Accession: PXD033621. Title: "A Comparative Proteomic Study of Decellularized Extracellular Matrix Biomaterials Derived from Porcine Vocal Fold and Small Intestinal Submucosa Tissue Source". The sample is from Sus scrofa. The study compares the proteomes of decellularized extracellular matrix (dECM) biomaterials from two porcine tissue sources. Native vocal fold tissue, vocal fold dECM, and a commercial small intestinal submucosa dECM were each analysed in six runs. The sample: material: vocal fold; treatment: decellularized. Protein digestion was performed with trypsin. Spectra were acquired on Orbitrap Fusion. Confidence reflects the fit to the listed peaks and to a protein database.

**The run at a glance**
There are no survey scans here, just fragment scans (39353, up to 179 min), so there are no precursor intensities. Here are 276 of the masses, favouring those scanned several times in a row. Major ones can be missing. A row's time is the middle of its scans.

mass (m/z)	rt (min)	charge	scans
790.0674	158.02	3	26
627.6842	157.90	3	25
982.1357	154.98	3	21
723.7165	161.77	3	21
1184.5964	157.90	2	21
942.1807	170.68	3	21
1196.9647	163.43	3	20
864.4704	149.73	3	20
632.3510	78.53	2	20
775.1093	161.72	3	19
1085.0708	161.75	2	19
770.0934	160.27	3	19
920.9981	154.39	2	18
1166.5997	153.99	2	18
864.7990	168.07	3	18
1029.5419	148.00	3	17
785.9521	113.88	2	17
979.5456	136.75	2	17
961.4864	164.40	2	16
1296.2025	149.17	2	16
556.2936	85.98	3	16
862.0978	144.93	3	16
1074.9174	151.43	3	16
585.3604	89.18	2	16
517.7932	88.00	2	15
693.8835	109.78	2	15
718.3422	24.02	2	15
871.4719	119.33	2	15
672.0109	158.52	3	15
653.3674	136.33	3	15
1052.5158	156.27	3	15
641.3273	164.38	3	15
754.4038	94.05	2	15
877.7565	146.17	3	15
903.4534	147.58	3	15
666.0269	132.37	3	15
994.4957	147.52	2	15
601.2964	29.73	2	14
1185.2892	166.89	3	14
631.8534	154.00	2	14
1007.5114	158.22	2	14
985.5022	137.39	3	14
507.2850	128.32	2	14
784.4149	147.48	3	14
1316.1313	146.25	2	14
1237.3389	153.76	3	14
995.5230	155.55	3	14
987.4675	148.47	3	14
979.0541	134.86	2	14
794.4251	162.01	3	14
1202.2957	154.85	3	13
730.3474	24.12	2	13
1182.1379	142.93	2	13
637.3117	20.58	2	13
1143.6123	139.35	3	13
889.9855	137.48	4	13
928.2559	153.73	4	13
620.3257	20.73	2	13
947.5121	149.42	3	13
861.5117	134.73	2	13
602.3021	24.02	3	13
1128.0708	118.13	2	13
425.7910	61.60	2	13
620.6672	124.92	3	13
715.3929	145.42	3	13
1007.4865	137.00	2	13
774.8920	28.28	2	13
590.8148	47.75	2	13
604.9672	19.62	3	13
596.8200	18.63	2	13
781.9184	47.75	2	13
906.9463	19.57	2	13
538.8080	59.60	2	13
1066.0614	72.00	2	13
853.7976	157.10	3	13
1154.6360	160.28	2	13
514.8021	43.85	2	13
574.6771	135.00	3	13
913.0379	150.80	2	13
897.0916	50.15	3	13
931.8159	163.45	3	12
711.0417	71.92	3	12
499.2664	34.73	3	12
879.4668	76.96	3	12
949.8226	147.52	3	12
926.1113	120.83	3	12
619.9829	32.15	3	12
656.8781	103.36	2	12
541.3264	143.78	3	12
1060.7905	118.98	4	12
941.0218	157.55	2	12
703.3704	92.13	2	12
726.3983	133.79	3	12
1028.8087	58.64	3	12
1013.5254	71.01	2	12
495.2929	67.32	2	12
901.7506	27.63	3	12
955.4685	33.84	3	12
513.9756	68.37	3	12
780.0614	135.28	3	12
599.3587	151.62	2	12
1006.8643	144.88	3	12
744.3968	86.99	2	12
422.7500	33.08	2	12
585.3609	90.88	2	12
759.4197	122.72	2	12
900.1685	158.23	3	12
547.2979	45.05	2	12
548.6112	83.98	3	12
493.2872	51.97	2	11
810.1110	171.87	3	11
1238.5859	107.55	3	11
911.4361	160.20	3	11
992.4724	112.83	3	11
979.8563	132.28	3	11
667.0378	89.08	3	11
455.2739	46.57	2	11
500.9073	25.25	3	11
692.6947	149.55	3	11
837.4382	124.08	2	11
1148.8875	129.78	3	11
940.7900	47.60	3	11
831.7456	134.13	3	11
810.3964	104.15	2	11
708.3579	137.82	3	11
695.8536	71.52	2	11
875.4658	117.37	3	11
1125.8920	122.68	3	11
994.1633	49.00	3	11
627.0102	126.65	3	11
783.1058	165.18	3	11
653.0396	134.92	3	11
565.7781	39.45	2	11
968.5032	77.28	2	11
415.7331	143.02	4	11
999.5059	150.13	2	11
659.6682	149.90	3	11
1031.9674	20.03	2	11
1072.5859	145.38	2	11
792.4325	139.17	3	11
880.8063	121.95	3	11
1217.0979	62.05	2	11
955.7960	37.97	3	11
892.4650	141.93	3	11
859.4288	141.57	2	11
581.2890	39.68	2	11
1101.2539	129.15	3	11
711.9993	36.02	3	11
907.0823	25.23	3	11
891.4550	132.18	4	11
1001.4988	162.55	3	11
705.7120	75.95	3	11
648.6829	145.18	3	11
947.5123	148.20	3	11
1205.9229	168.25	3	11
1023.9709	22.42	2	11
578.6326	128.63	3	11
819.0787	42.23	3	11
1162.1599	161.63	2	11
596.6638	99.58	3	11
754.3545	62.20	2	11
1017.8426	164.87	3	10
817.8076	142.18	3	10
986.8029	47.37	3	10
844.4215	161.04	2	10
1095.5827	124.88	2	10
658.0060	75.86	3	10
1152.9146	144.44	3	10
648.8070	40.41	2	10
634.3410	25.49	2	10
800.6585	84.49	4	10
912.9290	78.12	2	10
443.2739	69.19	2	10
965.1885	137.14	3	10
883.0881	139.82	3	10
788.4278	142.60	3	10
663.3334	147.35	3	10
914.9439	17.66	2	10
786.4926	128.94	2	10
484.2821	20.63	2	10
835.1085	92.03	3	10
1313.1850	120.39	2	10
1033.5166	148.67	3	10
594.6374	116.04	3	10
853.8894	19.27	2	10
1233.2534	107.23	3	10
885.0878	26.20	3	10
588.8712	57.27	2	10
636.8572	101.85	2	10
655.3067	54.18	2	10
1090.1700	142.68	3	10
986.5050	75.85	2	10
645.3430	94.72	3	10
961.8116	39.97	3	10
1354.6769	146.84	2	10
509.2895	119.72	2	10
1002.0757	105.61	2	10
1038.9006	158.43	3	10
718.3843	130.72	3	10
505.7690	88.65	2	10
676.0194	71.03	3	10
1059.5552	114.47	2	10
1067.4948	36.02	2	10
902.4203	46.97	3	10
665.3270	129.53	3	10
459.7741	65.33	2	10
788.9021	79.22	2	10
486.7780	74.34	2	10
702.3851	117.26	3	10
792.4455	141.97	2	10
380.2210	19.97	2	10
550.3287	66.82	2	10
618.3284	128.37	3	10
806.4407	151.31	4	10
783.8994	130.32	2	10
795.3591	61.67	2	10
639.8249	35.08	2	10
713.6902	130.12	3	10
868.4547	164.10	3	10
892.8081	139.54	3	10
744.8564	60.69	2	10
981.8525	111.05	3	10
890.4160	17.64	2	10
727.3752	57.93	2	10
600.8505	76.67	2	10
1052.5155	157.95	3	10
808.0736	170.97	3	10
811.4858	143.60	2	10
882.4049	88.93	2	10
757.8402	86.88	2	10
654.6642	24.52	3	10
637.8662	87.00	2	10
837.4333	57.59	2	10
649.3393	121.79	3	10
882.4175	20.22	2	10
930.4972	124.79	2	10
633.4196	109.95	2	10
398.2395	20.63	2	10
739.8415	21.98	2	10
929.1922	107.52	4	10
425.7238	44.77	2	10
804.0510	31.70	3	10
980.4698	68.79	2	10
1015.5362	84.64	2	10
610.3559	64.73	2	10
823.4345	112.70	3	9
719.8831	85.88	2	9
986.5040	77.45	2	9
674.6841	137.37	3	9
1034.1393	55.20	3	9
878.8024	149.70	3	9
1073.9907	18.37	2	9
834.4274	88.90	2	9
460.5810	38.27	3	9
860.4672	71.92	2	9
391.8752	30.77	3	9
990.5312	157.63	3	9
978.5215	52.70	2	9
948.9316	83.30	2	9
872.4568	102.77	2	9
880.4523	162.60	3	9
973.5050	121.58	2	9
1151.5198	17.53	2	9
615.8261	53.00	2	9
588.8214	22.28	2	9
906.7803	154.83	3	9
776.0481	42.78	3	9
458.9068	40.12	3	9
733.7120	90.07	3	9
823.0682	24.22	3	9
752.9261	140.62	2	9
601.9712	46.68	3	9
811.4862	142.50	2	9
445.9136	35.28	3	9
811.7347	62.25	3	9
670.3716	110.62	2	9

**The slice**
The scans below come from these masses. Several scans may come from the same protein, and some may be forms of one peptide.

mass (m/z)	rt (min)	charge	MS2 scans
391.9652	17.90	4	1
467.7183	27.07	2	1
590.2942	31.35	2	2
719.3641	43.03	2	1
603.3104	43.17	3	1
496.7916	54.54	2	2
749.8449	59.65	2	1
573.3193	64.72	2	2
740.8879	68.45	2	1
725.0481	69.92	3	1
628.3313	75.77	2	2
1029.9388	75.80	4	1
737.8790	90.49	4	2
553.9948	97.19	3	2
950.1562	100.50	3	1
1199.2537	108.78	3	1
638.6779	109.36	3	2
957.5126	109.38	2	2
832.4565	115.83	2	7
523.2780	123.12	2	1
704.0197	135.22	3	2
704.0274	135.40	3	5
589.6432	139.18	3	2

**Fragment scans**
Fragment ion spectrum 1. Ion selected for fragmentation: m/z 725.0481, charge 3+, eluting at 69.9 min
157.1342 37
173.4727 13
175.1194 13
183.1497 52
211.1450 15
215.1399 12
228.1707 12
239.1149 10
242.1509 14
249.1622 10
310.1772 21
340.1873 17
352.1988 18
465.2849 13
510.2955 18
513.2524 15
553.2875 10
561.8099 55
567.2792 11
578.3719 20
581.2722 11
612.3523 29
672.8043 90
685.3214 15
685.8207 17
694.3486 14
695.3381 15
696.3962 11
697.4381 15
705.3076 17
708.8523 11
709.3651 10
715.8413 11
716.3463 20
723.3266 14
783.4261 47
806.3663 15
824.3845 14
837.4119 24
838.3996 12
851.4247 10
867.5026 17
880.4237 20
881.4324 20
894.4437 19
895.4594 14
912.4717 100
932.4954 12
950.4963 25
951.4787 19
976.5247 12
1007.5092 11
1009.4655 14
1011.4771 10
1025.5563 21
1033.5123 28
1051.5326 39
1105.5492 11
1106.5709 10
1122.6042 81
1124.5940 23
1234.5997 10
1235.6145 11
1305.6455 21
Assigned peaks:
310.1772	y2+ +YK
510.2955	y4+ +TV
696.3962	y6+ +SV
783.4261	y7+ +S
912.4717	y8+ +E
1025.5563	y9+ +I
1122.6042	y10+ +P
561.8099	y10++
228.1707	b2+ +VK
837.4119	b7+
950.4963	b8+ +L
1051.5326	b9+ +T
932.4954	b17++
340.1873	y6-NH3++
894.4437	y8-H2O+
553.2875	y10-NH3++
211.1450	b2-NH3+
1033.5123	b9-H2O+
215.1399	int LT
Sequence: VKTYTDELTPIESSVTVYK
Match probability: 0.99
Other contenders: -

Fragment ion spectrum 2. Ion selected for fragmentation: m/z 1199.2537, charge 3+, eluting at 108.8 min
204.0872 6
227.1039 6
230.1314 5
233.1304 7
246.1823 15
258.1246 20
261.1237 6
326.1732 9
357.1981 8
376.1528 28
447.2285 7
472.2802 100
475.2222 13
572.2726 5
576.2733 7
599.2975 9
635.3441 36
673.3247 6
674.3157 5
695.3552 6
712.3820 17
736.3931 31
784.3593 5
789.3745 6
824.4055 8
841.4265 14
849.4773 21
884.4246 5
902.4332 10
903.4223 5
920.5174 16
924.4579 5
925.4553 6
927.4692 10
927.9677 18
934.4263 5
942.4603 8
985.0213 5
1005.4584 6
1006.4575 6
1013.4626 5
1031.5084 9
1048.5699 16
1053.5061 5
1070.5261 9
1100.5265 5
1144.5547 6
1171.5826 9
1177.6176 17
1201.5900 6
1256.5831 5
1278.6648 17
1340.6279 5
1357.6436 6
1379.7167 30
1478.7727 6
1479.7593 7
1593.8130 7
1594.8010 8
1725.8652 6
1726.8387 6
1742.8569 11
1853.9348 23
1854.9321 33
Assigned peaks:
246.1823	y2+ +VK
472.2802	y4+ +PE
635.3441	y5+ +Y
736.3931	y6+ +T
849.4773	y7+ +L
920.5174	y8+ +A
1048.5699	y9+ +Q
1177.6176	y10+ +E
1278.6648	y11+ +T
1379.7167	y12+ +T
1478.7727	y13+ +V
1593.8130	y14+ +D
1853.9348	y16+ +PY
927.4692	y16++
258.1246	b2+ +AW
357.1981	b3+ +V
599.2975	b5+ +NQ
712.3820	b6+ +L
841.4265	b7+ +E
1070.5261	b9+ +TQ
1171.5826	b10+ +T
1357.6436	b12+ +GE
1742.8569	b16+
695.3552	b6-NH3+
824.4055	b7-NH3+
924.4579	b8-H2O+
925.4553	b8-NH3+
1053.5061	b9-NH3+
1340.6279	b12-NH3+
230.1314	a2+
227.1039	int PE
233.1304	int PY-CO
261.1237	int PY
326.1732	int PEV
376.1528	int PYD
475.2222	int PYDV
576.2733	int PYDVT
927.9677	y16++ iso1
1854.9321	y16+ iso1
Sequence: AWVNQLETQTGEASNLPYDVTTEQALTYPEVK
Match probability: 0.99
Other contenders: -

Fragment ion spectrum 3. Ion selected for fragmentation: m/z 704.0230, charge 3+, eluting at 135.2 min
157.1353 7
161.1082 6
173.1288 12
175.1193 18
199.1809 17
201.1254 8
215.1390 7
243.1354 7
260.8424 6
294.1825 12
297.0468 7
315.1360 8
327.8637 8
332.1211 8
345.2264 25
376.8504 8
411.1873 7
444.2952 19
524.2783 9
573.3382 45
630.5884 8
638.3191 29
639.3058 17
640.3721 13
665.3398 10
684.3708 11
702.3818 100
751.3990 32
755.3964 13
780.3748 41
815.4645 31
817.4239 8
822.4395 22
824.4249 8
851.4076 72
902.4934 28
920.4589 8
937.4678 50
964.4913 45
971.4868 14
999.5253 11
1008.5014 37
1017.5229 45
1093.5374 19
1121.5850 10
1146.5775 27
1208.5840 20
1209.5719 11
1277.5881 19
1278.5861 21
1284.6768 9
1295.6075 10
Assigned peaks:
175.1193	y1+ +R
345.2264	y3+ +AV
444.2952	y4+ +V
573.3382	y5+ +E
702.3818	y6+ +E
815.4645	y7+ +L
902.4934	y8+ +S
1017.5229	y9+ +D
1146.5775	y10+ +E
665.3398	b5+
780.3748	b6+ +D
851.4076	b7+ +A
964.4913	b8+ +L
1093.5374	b9+ +E
1295.6075	b11+ +DS
684.3708	y6-H2O+
999.5253	y9-H2O+
1277.5881	b11-H2O+
1278.5861	b11-NH3+
173.1288	int SL-CO
201.1254	int SL
215.1390	int LE-CO
243.1354	int LE
Sequence: FRDFVDALEDSLEEVAVR
Match probability: 0.99
Other contenders: -

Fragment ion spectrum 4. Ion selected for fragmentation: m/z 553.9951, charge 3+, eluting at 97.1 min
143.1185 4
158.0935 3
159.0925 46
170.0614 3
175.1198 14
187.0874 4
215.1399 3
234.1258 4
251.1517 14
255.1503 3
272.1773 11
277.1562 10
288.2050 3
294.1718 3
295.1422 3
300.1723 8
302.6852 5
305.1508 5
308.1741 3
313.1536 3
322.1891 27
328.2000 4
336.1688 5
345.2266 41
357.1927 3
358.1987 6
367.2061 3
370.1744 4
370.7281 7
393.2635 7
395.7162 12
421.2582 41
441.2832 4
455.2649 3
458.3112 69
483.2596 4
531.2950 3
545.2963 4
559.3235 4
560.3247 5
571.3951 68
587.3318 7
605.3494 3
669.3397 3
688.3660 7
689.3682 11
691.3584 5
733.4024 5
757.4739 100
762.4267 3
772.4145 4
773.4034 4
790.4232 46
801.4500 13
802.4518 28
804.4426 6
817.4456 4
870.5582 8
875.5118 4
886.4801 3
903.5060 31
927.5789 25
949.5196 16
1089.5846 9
Assigned peaks:
175.1198	y1+ +R
288.2050	y2+ +L
345.2266	y3+ +G
458.3112	y4+ +L
571.3951	y5+ +L
757.4739	y6+ +W
870.5582	y7+ +L
927.5789	y8+ +G
251.1517	b2+ +LH
322.1891	b3+ +A
421.2582	b4+ +V
605.3494	b6+ +PS
733.4024	b7+ +Q
367.2061	b7++
790.4232	b8+ +G
395.7162	b8++
903.5060	b9+ +L
1089.5846	b10+ +W
545.2963	b10++
158.0935	y1-NH3+
328.2000	y3-NH3+
441.2832	y4-NH3+
370.7281	y6-NH3++
587.3318	b6-H2O+
294.1718	b6-H2O++
358.1987	b7-H2O++
772.4145	b8-H2O+
773.4034	b8-NH3+
886.4801	b9-NH3+
393.2635	a4+
762.4267	a8+
875.5118	a9+
272.1773	int LW-CO
295.1422	int PSQ-H2O
300.1723	int LW
308.1741	int HAV
313.1536	int PSQ
357.1927	int GLW
370.1744	int PSQG
483.2596	int PSQGL
669.3397	int PSQGLW
159.0925	imm W
Sequence: LHAVPSQGLWLLGLR
Match probability: 0.99
Other contenders: -

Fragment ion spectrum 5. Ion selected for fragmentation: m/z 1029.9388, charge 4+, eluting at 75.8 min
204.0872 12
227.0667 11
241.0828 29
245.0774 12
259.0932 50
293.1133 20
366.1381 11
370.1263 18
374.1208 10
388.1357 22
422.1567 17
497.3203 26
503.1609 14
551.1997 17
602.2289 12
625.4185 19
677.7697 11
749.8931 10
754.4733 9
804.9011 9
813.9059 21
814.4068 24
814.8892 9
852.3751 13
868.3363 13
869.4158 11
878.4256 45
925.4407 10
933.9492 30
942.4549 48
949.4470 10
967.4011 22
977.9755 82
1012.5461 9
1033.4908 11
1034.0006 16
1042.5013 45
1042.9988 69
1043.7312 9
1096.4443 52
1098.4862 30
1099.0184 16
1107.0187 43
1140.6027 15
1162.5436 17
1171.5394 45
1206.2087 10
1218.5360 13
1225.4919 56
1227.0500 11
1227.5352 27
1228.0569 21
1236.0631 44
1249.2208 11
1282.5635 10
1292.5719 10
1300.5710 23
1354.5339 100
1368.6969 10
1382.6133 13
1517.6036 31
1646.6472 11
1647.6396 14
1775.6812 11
Assigned peaks:
497.3203	y4+
625.4185	y5+ +K
1012.5461	y8+ +EEE
1140.6027	y9+ +Q
813.9059	y13++
878.4256	y14++ +E
942.4549	y15++ +Q
977.9755	y16++ +A
1042.5013	y17++ +E
1107.0187	y18++ +E
1171.5394	y19++ +E
1236.0631	y20++ +E
1300.5710	y21++ +E
245.0774	b2+ +[+42.0106]-SD
374.1208	b3+ +E
503.1609	b4+ +E
602.2289	b5+ +V
868.3363	b7+ +EH
967.4011	b8+ +V
1096.4443	b9+ +E
1225.4919	b10+ +E
1354.5339	b11+ +E
677.7697	b11++
1517.6036	b12+ +Y
1646.6472	b13+ +E
1775.6812	b14+ +E
804.9011	y13-H2O++
869.4158	y14-H2O++
933.9492	y15-NH3++
1033.4908	y17-H2O++
1162.5436	y19-H2O++
1227.0500	y20-H2O++
1227.5352	y20-NH3++
227.0667	b2-H2O+
241.0828	int EE-H2O
259.0932	int EE
293.1133	int EY
370.1263	int EEE-H2O
388.1357	int EEE
422.1567	int EEY
551.1997	int EEEY
814.4068	y13++ iso1
1034.0006	y17-H2O++ iso1
1042.9988	y17++ iso1
1647.6396	b13+ iso1
Sequence: [+42.0106]-SDEEVEHVEEEYEEEEEAQEEEEVQEEEKPRPK
Match probability: 0.99
Other contenders: -

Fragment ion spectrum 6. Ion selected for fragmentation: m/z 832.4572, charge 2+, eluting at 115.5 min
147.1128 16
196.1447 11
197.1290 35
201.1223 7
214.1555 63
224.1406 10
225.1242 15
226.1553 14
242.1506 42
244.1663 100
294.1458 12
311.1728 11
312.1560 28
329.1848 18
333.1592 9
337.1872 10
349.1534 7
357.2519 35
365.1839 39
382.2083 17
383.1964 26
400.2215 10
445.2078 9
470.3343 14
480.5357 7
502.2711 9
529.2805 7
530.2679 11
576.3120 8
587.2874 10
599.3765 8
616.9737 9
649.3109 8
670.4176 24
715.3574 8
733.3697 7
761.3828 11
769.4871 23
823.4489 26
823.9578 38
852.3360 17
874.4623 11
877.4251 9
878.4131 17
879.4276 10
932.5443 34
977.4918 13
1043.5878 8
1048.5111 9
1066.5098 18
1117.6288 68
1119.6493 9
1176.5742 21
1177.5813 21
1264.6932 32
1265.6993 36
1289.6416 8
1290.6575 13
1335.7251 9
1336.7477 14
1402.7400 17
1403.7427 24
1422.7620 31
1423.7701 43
Assigned peaks:
147.1128	y1+ +K
244.1663	y2+ +P
357.2519	y3+ +L
470.3343	y4+ +I
599.3765	y5+ +E
670.4176	y6+ +A
769.4871	y7+ +V
932.5443	y8+ +Y
1117.6288	y10+ +GQ
1264.6932	y11+ +F
1335.7251	y12+ +A
1422.7620	y13+ +S
242.1506	b2+ +QL
329.1848	b3+ +S
400.2215	b4+ +A
226.1553	y2-H2O+
1043.5878	y9-NH3+
224.1406	b2-H2O+
225.1242	b2-NH3+
311.1728	b3-H2O+
312.1560	b3-NH3+
382.2083	b4-H2O+
383.1964	b4-NH3+
529.2805	b5-H2O+
530.2679	b5-NH3+
587.2874	b6-NH3+
877.4251	b8-H2O+
878.4131	b8-NH3+
977.4918	b9-NH3+
1048.5111	b10-NH3+
1176.5742	b11-H2O+
1289.6416	b12-H2O+
1290.6575	b12-NH3+
1402.7400	b13-H2O+
1403.7427	b13-NH3+
214.1555	a2+
823.4489	precursor-H2O++
823.9578	precursor-NH3++
201.1223	int LS
333.1592	int FGQ
349.1534	int GQY
1177.5813	b11-H2O+ iso1
1265.6993	y11+ iso1
1423.7701	y13+ iso1
Sequence: QLSAFGQYVAEILPK
Match probability: 0.99
Other contenders: -

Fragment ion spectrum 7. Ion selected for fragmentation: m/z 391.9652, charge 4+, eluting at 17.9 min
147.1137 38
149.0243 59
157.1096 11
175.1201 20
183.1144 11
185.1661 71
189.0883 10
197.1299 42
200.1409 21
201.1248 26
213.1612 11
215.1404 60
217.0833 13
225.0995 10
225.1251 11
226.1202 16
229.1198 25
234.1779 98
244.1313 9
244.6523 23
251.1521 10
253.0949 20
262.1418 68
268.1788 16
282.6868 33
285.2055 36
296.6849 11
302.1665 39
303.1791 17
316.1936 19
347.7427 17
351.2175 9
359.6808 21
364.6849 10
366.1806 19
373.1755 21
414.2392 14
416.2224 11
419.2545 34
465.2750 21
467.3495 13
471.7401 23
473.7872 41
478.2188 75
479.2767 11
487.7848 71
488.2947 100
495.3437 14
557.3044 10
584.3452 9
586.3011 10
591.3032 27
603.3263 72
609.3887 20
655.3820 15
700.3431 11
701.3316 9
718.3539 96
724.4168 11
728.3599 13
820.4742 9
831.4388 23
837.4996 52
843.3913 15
Assigned peaks:
147.1137	y1+ +K
262.1418	y2+ +D
478.2188	y4+ +SE
591.3032	y5+ +L
728.3599	y6+ +H
364.6849	y6++
843.3913	y7+ +D
285.2055	b2+ +RK
495.3437	b4+ +PL
609.3887	b5+ +N
837.4996	b7+ +ID
419.2545	b7++
487.7848	b8++ +H
244.1313	y2-H2O+
373.1755	y3-H2O+
268.1788	b2-NH3+
296.6849	b5-NH3++
820.4742	b7-NH3+
467.3495	a4+
366.1806	int IDH
Sequence: RKPLNIDHLSEDK
Match probability: 0.99
Other contenders: -

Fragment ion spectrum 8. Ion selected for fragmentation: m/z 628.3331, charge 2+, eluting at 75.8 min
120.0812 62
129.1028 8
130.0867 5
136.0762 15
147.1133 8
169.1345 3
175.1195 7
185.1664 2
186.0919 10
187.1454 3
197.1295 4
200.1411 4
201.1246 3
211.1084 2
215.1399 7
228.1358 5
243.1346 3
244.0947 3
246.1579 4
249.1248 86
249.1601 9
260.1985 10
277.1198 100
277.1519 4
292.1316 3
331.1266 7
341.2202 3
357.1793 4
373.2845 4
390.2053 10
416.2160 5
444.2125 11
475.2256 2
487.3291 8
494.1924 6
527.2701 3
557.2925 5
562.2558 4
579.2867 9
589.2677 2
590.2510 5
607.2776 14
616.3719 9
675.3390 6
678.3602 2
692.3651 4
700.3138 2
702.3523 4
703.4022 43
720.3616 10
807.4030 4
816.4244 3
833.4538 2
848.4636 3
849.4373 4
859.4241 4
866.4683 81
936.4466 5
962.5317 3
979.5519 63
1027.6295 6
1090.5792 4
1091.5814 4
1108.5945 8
Assigned peaks:
147.1133	y1+ +K
260.1985	y2+ +L
373.2845	y3+ +I
487.3291	y4+ +N
616.3719	y5+ +E
703.4022	y6+ +S
866.4683	y7+ +Y
979.5519	y8+ +I
1108.5945	y9+ +E
277.1198	b2+ +FE
390.2053	b3+ +I
129.1028	y1-H2O+
130.0867	y1-NH3+
848.4636	y7-H2O+
849.4373	y7-NH3+
962.5317	y8-NH3+
1090.5792	y9-H2O+
249.1248	a2+
200.1411	int NI-CO
215.1399	int EI-CO
228.1358	int NI
243.1346	int EI
244.0947	int EN
331.1266	int SEN
341.2202	int NIL
357.1793	int ENI
444.2125	int SENI
494.1924	int YSEN
120.0812	imm F
136.0762	imm Y
1091.5814	y9-H2O+ iso1
Sequence: FEIYSENILK
Match probability: 0.99
Other contenders: -

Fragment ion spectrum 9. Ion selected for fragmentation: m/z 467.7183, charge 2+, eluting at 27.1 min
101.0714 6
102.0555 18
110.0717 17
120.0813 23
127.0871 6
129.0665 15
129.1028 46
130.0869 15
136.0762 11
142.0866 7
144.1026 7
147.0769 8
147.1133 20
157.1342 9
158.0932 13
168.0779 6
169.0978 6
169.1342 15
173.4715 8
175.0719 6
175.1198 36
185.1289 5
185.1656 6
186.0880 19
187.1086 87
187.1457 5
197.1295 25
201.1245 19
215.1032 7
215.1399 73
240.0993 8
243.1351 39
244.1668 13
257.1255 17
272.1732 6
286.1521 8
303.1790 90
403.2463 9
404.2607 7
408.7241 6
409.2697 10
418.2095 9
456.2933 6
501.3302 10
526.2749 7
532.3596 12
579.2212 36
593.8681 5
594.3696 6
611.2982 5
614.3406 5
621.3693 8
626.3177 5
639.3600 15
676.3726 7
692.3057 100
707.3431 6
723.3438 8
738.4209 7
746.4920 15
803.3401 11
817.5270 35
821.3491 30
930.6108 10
Assigned peaks:
175.1198	y1+ +R
303.1790	y2+ +Q
418.2095	y3+ +D
579.2212	y4+ +C[+58.0055]
692.3057	y5+ +L
821.3491	y6+ +E
243.1351	b2+ +LE
158.0932	y1-NH3+
286.1521	y2-NH3+
803.3401	y6-H2O+
215.1399	a2+
101.0714	imm Q
102.0555	imm E
Sequence: LELC[+58.0055]DQR
Match probability: 0.99
Other contenders: -

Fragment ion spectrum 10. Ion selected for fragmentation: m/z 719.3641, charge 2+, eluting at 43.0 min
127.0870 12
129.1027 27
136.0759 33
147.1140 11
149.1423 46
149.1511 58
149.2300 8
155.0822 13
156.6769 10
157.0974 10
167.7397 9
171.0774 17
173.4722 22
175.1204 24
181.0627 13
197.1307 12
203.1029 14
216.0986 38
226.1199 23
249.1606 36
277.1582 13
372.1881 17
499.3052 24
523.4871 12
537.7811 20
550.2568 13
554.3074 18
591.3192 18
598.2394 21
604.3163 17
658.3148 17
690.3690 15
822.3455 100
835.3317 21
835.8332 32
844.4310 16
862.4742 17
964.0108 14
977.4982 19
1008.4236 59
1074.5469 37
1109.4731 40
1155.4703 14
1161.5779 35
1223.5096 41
Assigned peaks:
175.1204	y1+ +R
591.3192	y5+
690.3690	y6+ +V
862.4742	y8+ +AT
977.4982	y9+ +D
1074.5469	y10+ +P
537.7811	y10++
1161.5779	y11+ +S
277.1582	b2+ +YL
249.1606	a2+
136.0759	imm Y
Sequence: YLSPDATVSTEVR
Match probability: 0.99
Other contenders: -

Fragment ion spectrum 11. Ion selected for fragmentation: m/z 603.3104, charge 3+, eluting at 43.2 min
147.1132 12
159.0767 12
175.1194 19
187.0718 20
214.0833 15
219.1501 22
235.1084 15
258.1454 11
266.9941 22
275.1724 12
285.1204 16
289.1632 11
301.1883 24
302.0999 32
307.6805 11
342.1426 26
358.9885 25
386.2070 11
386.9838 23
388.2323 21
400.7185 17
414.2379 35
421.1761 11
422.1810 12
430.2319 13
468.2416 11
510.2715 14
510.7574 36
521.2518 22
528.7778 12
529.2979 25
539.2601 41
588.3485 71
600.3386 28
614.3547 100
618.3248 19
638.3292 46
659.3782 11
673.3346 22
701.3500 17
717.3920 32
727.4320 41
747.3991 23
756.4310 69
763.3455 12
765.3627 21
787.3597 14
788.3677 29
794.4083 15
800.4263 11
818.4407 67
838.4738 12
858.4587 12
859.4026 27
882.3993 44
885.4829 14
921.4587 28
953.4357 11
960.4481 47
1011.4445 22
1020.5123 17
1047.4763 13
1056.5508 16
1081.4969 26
Assigned peaks:
147.1132	y1+ +K
275.1724	y2+ +Q
614.3547	y5+ +PLE
307.6805	y5++
727.4320	y6+ +L
539.2601	b5+
638.3292	b6+ +V
882.3993	b8+ +ED
953.4357	b9+ +A
1081.4969	b10+ +Q
258.1454	y2-NH3+
386.2070	y3-H2O+
838.4738	y7-NH3+
422.1810	b4-H2O+
521.2518	b5-H2O+
414.2379	int QSVV
Sequence: HSQSVVEDAQLPLEQK
Match probability: 0.99
Other contenders: -

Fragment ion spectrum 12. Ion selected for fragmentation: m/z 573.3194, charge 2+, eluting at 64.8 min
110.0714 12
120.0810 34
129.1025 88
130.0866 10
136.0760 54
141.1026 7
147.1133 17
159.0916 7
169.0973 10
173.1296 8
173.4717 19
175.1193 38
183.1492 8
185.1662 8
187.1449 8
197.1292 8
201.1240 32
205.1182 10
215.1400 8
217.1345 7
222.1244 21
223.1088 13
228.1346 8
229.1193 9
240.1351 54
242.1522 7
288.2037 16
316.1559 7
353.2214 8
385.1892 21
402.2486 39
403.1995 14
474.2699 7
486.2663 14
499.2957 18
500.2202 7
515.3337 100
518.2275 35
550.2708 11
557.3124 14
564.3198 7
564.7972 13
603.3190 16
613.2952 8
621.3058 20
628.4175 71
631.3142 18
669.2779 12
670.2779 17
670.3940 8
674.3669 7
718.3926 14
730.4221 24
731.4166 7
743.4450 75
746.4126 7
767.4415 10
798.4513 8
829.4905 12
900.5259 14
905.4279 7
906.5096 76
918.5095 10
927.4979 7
Assigned peaks:
175.1193	y1+ +R
288.2037	y2+ +L
402.2486	y3+ +N
515.3337	y4+ +I
628.4175	y5+ +I
743.4450	y6+ +D
906.5096	y7+ +Y
240.1351	b2+ +[-17.0265]-QK
403.1995	b3+ +Y
518.2275	b4+ +D
631.3142	b5+ +I
316.1559	b5++
486.2663	b8++ +INL
222.1244	b2-H2O+
223.1088	b2-NH3+
385.1892	b3-H2O+
500.2202	b4-H2O+
613.2952	b5-H2O+
603.3190	a5+
564.3198	precursor-H2O++
201.1240	int DI-CO
228.1346	int IN
229.1193	int DI
136.0760	imm Y
Sequence: [-17.0265]-QKYDIINLR
Match probability: 0.99
Other contenders: -

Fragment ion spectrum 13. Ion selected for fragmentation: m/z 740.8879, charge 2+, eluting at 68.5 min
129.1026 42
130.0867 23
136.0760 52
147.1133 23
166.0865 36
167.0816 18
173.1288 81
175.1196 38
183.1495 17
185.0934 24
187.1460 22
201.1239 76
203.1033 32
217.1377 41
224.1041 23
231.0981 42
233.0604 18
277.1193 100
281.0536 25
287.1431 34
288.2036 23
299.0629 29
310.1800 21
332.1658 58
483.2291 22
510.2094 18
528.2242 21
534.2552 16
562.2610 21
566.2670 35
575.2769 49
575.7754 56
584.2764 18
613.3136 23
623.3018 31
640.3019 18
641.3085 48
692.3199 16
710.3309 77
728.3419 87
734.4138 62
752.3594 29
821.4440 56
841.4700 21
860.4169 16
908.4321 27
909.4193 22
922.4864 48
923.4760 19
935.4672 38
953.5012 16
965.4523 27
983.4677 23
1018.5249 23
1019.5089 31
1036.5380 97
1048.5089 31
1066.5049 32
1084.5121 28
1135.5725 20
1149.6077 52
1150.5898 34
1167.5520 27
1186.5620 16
Assigned peaks:
147.1133	y1+ +K
310.1800	y2+ +Y
734.4138	y6+
821.4440	y7+ +S
922.4864	y8+ +T
1036.5380	y9+ +N
1149.6077	y10+ +I
201.1239	b2+ +SL
332.1658	b3+ +M
129.1026	y1-H2O+
130.0867	y1-NH3+
1018.5249	y9-H2O+
1019.5089	y9-NH3+
173.1288	a2+
136.0760	imm Y
Sequence: SLMINTSPVEVYK
Match probability: 0.99
Other contenders: -

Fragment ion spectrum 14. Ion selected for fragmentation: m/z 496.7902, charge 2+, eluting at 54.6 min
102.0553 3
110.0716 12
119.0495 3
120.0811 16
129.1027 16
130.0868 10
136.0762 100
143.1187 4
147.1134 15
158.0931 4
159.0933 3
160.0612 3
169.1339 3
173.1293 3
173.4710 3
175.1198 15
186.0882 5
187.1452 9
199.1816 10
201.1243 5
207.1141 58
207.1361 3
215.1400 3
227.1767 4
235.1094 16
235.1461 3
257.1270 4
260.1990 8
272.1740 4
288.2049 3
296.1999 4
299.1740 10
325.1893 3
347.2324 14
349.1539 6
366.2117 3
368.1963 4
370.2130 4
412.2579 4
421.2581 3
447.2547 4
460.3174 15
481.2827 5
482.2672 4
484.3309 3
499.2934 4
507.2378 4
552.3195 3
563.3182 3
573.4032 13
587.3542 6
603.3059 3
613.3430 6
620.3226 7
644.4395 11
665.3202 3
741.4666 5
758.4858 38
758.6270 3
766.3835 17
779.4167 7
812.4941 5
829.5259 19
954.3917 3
Assigned peaks:
147.1134	y1+ +K
260.1990	y2+ +I
347.2324	y3+ +S
460.3174	y4+ +L
573.4032	y5+ +L
644.4395	y6+ +A
758.4858	y7+ +N
829.5259	y8+ +A
235.1094	b2+ +YA
349.1539	b3+ +N
129.1027	y1-H2O+
130.0868	y1-NH3+
812.4941	y8-NH3+
207.1141	a2+
158.0931	int AN-CO
173.1293	int LS-CO
186.0882	int AN
199.1816	int LL-CO
201.1243	int LS
227.1767	int LL
257.1270	int ANA
299.1740	int NAL
370.2130	int ANAL
412.2579	int NALL
136.0762	imm Y
Sequence: YANALLSIK
Match probability: 0.99
Other contenders: -

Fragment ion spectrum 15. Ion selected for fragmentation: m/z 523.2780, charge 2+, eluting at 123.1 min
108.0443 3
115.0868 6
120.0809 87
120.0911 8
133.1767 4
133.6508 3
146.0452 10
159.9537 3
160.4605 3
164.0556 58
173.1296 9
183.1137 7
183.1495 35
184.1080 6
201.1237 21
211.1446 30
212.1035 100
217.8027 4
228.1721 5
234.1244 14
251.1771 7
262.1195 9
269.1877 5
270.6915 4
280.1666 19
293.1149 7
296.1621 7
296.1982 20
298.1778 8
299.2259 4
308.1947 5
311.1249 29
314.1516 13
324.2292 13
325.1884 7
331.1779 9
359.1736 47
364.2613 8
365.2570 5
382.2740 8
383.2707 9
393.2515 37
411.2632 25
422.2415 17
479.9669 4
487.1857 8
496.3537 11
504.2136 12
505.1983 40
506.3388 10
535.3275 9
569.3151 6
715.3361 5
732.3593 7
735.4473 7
Assigned peaks: -
Sequence: none found

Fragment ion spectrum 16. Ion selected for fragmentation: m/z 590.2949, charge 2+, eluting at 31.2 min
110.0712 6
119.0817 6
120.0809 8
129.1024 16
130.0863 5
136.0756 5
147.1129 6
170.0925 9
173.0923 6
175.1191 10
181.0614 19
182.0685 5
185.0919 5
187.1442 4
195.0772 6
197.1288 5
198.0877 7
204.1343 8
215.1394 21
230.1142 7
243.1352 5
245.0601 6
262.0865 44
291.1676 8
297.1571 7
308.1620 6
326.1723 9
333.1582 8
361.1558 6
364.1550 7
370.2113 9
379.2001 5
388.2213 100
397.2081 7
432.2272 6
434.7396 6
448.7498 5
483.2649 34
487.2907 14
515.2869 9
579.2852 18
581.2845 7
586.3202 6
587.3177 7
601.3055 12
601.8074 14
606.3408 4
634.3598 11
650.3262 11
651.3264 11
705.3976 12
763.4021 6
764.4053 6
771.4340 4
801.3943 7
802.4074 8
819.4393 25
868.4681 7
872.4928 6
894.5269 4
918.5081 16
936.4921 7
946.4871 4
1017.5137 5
Assigned peaks:
147.1129	y1+ +K
204.1343	y2+ +G
291.1676	y3+ +S
388.2213	y4+ +P
487.2907	y5+ +V
634.3598	y6+ +F
705.3976	y7+ +A
819.4393	y8+ +N
918.5081	y9+ +V
262.0865	b2+ +NM[+15.9949]
361.1558	b3+ +V
129.1024	y1-H2O+
130.0863	y1-NH3+
370.2113	y4-H2O+
802.4074	y8-NH3+
198.0877	b2-CH4SO+
245.0601	b2-NH3+
297.1571	b3-CH4SO+
333.1582	a3+
185.0919	int PS
197.1288	int VP
432.2272	int VNAF
120.0809	imm F
Sequence: NM[+15.9949]VNAFVPSGK
Match probability: 0.99
Other contenders: -

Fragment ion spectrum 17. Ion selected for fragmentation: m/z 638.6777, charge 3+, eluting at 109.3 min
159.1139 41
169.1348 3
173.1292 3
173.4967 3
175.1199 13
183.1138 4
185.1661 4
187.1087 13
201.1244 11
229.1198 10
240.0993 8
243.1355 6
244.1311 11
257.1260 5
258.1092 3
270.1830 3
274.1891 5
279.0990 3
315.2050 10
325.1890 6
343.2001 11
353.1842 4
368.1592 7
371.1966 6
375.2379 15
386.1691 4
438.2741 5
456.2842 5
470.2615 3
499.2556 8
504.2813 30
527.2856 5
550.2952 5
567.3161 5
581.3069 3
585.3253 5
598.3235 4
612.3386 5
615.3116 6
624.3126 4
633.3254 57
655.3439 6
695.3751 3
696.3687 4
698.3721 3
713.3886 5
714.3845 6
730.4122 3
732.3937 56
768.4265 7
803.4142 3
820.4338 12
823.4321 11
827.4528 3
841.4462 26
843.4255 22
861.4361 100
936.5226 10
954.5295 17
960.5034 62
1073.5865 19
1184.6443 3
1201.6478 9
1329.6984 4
Assigned peaks:
175.1199	y1+ +R
274.1891	y2+ +V
375.2379	y3+ +T
504.2813	y4+ +E
633.3254	y5+ +E
732.3937	y6+ +V
861.4361	y7+ +E
960.5034	y8+ +V
1073.5865	y9+ +L
1201.6478	y10+ +Q
1329.6984	y11+ +Q
187.1087	b2+ +SV
244.1311	b3+ +G
343.2001	b4+ +V
456.2842	b5+ +L
585.3253	b6+ +E
713.3886	b7+ +Q
841.4462	b8+ +Q
954.5295	b9+ +L
615.3116	y5-H2O+
714.3845	y6-H2O+
843.4255	y7-H2O+
325.1890	b4-H2O+
438.2741	b5-H2O+
567.3161	b6-H2O+
695.3751	b7-H2O+
823.4321	b8-H2O+
936.5226	b9-H2O+
159.1139	a2+
315.2050	a4+
173.1292	int TV-CO
183.1138	int TV-H2O
201.1244	int TV
229.1198	int VE
240.0993	int EQ-H2O
243.1355	int LE
257.1260	int QQ
258.1092	int EQ
270.1830	int GVL
353.1842	int LEQ-H2O
368.1592	int EQQ-H2O
371.1966	int LEQ
386.1691	int EQQ
470.2615	int VLEQ
499.2556	int LEQQ
Sequence: SVGVLEQQLVEVEETVR
Match probability: 0.99
Other contenders: -

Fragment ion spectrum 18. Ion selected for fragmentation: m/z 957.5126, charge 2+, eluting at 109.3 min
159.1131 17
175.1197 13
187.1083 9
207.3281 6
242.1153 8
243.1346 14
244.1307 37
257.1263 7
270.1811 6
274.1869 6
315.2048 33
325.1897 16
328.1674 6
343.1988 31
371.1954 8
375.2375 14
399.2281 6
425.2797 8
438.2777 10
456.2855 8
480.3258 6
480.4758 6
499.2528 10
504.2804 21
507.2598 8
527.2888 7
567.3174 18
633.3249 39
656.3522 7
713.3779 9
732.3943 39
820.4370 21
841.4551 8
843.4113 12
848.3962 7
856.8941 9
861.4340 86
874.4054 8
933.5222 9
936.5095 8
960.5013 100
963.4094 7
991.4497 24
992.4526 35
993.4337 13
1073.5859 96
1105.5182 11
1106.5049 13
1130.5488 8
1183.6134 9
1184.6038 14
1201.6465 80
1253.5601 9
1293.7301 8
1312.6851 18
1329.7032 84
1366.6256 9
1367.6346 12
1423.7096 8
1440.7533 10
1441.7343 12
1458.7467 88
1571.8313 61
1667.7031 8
Same neutral mass as scan 17, in a different charge state and at about the same time. Recurring here: scan 17's y4+, y5+, y6+, y7+, y8+, y9+, y10+ and y11+.
Assigned peaks:
175.1197	y1+ +R
274.1869	y2+ +V
375.2375	y3+ +T
504.2804	y4+ +E
633.3249	y5+ +E
732.3943	y6+ +V
861.4340	y7+ +E
960.5013	y8+ +V
1073.5859	y9+ +L
1201.6465	y10+ +Q
1329.7032	y11+ +Q
1458.7467	y12+ +E
1571.8313	y13+ +L
187.1083	b2+ +SV
244.1307	b3+ +G
343.1988	b4+ +V
456.2855	b5+ +L
713.3779	b7+ +EQ
1312.6851	y11-NH3+
656.3522	y11-H2O++
1440.7533	y12-H2O+
1441.7343	y12-NH3+
325.1897	b4-H2O+
438.2777	b5-H2O+
567.3174	b6-H2O+
936.5095	b9-H2O+
159.1131	a2+
315.2048	a4+
243.1346	int LE
257.1263	int QQ
270.1811	int GVL
371.1954	int LEQ
399.2281	int GVLE
499.2528	int LEQQ
Sequence: SVGVLEQQLVEVEETVR
Match probability: 0.99
Other contenders: -

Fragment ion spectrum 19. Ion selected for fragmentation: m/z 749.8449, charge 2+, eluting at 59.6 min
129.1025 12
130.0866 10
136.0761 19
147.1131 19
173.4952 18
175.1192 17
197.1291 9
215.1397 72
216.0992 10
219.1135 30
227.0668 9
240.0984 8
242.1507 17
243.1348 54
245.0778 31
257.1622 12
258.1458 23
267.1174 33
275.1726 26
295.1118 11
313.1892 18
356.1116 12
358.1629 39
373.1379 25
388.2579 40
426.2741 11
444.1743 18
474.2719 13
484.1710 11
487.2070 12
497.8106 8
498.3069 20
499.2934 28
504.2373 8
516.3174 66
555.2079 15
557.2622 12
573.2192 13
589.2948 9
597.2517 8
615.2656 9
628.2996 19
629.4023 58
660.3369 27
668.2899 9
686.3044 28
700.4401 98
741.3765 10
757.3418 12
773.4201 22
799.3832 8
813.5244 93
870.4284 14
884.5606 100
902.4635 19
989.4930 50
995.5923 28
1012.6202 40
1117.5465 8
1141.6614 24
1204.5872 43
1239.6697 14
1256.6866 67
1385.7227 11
Assigned peaks:
175.1192	y1+ +R
474.2719	y4+ +AID
589.2948	y5+ +D
660.3369	y6+ +A
773.4201	y7+ +I
902.4635	y8+ +E
989.4930	y9+ +S
1117.5465	y10+ +Q
1204.5872	y11+ +S
295.1118	b2+ +YM
267.1174	a2+
136.0761	imm Y
Sequence: YMSQSEIADAIDR
Match probability: 0.99
Other contenders: -
Another precursor seems to contribute: IEDEQALAIQLQK, 2+, precursor 749.91. Ions: y1+ 147.1131, b2+ 243.1348, y2+ 275.1726, b3+ 358.1629, y3+ 388.2579, b4+ 487.2070, y4+ 516.3174, b5+ 615.2656, y5+ 629.4023, b6+ 686.3044, y6+ 700.4401, b7+ 799.3832, y7+ 813.5244, b8+ 870.4284, y8+ 884.5606, y9+ 1012.6202, y10+ 1141.6614, y11+ 1256.6866

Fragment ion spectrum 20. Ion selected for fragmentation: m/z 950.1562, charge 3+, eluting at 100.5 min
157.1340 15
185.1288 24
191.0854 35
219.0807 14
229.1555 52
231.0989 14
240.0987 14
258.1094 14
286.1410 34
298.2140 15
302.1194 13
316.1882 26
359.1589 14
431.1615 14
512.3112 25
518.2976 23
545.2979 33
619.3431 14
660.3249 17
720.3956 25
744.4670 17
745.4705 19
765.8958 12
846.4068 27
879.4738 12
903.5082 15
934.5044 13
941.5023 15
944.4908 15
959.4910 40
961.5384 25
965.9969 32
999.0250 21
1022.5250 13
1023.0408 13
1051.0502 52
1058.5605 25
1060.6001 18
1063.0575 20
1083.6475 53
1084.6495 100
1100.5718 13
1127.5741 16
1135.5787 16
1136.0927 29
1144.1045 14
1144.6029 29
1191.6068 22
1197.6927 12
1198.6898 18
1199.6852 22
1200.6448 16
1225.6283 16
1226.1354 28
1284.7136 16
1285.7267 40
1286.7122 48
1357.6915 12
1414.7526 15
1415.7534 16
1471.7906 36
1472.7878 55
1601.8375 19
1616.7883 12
Assigned peaks:
619.3431	y6+
720.3956	y7+ +T
961.5384	y9+ +QI
1060.6001	y10+ +V
965.9969	y18++
1022.5250	y19++ +I
1051.0502	y20++ +G
1100.5718	y21++ +V
1144.1045	y22++ +S
1225.6283	y23++ +Y
286.1410	b3+ +GID
545.2979	y5-NH3+
1284.7136	y12-NH3+
1135.5787	y22-NH3++
944.4908	precursor-NH3+++
1144.6029	y22++ iso1
1226.1354	y23++ iso1
Sequence: GIDIYSVGIGDVDDQQLVQITGTADKK
Match probability: 0.90
Other contenders: -

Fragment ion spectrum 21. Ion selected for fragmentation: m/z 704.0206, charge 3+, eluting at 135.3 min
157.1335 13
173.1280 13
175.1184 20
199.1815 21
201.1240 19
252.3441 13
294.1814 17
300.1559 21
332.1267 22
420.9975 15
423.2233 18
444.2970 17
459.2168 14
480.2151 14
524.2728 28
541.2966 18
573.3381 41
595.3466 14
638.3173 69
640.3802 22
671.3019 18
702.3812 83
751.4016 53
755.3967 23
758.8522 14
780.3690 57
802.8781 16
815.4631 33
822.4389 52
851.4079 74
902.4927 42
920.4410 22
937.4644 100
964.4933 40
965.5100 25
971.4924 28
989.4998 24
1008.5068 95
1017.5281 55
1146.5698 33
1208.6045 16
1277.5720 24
The same precursor as scan 3 and at about the same time. Recurring here: scan 3's y1+, y4+, y5+, y6+, y7+, y8+, y9+ and y10+.
Assigned peaks:
175.1184	y1+ +R
444.2970	y4+ +VAV
573.3381	y5+ +E
702.3812	y6+ +E
815.4631	y7+ +L
902.4927	y8+ +S
1017.5281	y9+ +D
1146.5698	y10+ +E
780.3690	b6+
851.4079	b7+ +A
964.4933	b8+ +L
1277.5720	b11-H2O+
300.1559	int DAL
Sequence: FRDFVDALEDSLEEVAVR
Match probability: 0.99
Other contenders: -

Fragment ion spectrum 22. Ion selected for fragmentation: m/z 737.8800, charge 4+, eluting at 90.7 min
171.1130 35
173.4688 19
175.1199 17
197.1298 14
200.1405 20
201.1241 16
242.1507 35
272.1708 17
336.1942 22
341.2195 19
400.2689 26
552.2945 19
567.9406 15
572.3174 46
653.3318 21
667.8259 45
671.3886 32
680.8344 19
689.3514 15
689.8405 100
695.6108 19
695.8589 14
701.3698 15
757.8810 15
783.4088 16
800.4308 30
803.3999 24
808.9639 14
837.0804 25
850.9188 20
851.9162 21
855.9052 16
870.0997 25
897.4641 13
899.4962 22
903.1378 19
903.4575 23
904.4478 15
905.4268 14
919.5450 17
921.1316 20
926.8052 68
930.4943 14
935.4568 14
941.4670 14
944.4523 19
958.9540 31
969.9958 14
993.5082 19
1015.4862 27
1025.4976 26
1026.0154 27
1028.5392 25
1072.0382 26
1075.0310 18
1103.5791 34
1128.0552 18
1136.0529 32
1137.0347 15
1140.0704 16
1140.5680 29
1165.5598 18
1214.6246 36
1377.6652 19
Assigned peaks:
175.1199	y1+ +R
272.1708	y2+ +P
400.2689	y3+ +K
572.3174	y5+ +GD
671.3886	y6+ +V
336.1942	y6++
800.4308	y7+ +E
899.4962	y8+ +V
1028.5392	y9+ +E
1214.6246	y10+ +W
1377.6652	y11+ +Y
689.3514	y11++
757.8810	y12++ +H
850.9188	y14++ +GE
958.9540	y16++ +SE
1015.4862	y17++ +L
1072.0382	y18++ +L
1136.0529	y19++ +Q
803.3999	y20+++ +H
837.0804	y21+++ +T
870.0997	y22+++ +V
903.1378	y23+++ +V
926.8052	y24+++ +A
171.1130	b2+ +AV
242.1507	b3+ +A
341.2195	b4+ +V
919.5450	b9+
1025.4976	b18++
1075.0310	b19++ +V
783.4088	y7-NH3+
680.8344	y11-NH3++
201.1241	int VT
Sequence: AVAVVTHQLLSEGEHYWEVEVGDKPR
Match probability: 0.99
Other contenders: -

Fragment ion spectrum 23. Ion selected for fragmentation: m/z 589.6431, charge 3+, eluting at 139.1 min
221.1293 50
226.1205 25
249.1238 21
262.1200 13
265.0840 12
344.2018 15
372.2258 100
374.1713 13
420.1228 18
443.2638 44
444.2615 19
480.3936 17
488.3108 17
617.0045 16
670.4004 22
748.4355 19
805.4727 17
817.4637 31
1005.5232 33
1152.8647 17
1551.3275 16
Assigned peaks:
372.2258	y3+ +PQK
443.2638	y4+ +A
670.4004	y6+ +NI
817.4637	y7+ +F
1005.5232	y9+ +GM
249.1238	b2+ +TF
344.2018	b3-H2O+
221.1293	a2+
226.1205	int PQ
262.1200	int FN
Sequence: TFLSDVVGMFNIAPQK
Match probability: 0.90
Other contenders: -

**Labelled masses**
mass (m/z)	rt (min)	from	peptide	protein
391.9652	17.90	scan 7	RKPLNIDHLSEDK	TNNT3
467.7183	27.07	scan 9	LELC[+58.0055]DQR	UQCRH
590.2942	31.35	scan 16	NM[+15.9949]VNAFVPSGK	Acid ceramidase (A0A4X1U0B9)
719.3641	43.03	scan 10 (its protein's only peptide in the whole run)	YLSPDATVSTEVR	AEBP1 (rests on one peptide)
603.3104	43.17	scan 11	HSQSVVEDAQLPLEQK	IQGAP2
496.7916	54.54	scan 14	YANALLSIK	IQGAP2
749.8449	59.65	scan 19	YMSQSEIADAIDR	COL6A6
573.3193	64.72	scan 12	[-17.0265]-QKYDIINLR	TNNT3
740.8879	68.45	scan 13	SLMINTSPVEVYK	IQGAP2
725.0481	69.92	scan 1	VKTYTDELTPIESSVTVYK	NADH dehydrogenase [ubiquinone] iron-sulfur protein 3, mitochondrial (A0A8D0PQH6)
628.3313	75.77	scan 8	FEIYSENILK	COL6A6
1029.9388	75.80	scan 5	[+42.0106]-SDEEVEHVEEEYEEEEEAQEEEEVQEEEKPRPK	a variant or close relative of TNNT3
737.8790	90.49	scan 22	AVAVVTHQLLSEGEHYWEVEVGDKPR	MG53
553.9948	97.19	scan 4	LHAVPSQGLWLLGLR	MG53
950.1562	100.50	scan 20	GIDIYSVGIGDVDDQQLVQITGTADKK	COL6A6
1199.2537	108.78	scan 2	AWVNQLETQTGEASNLPYDVTTEQALTYPEVK	IQGAP2
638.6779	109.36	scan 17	SVGVLEQQLVEVEETVR	MG53
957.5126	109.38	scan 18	SVGVLEQQLVEVEETVR	MG53
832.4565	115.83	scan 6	QLSAFGQYVAEILPK	NADH dehydrogenase [ubiquinone] iron-sulfur protein 3, mitochondrial (A0A8D0PQH6)
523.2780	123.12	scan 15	unassigned	-
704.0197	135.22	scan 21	FRDFVDALEDSLEEVAVR	PBXIP1
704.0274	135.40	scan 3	FRDFVDALEDSLEEVAVR	PBXIP1
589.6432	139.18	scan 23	TFLSDVVGMFNIAPQK	COL6A6

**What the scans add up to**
- Scans 1 and 6: 2 peptides of NADH dehydrogenase [ubiquinone] iron-sulfur protein 3, mitochondrial (A0A8D0PQH6). These scans cover residues 64-78 and 150-168 of its 271 residues.
- Scans 2, 11, 13 and 14: 4 peptides of IQ motif containing GTPase activating protein 2 (IQGAP2, A0A8D2A983). These scans cover residues 412-420, 997-1041 and 1355-1370 of its 1575 residues.
- Scans 4, 17, 18 and 22: 3 peptides of Tripartite motif-containing protein 72 (MG53, A0A1W6R2B4). These scans cover residues 150-166, 331-356 and 372-386 of its 478 residues.
- Scans 5, 7 and 12: 3 peptides of Troponin T, fast skeletal muscle (TNNT3, Q75NG9) or of its close relatives.
- Scans 8, 19, 20 and 23: 4 peptides of Collagen type VI alpha 6 chain (COL6A6, A0A8D1BDC1). These scans cover residues 455-470, 677-689, 1127-1153 and 1252-1261 of its 2268 residues.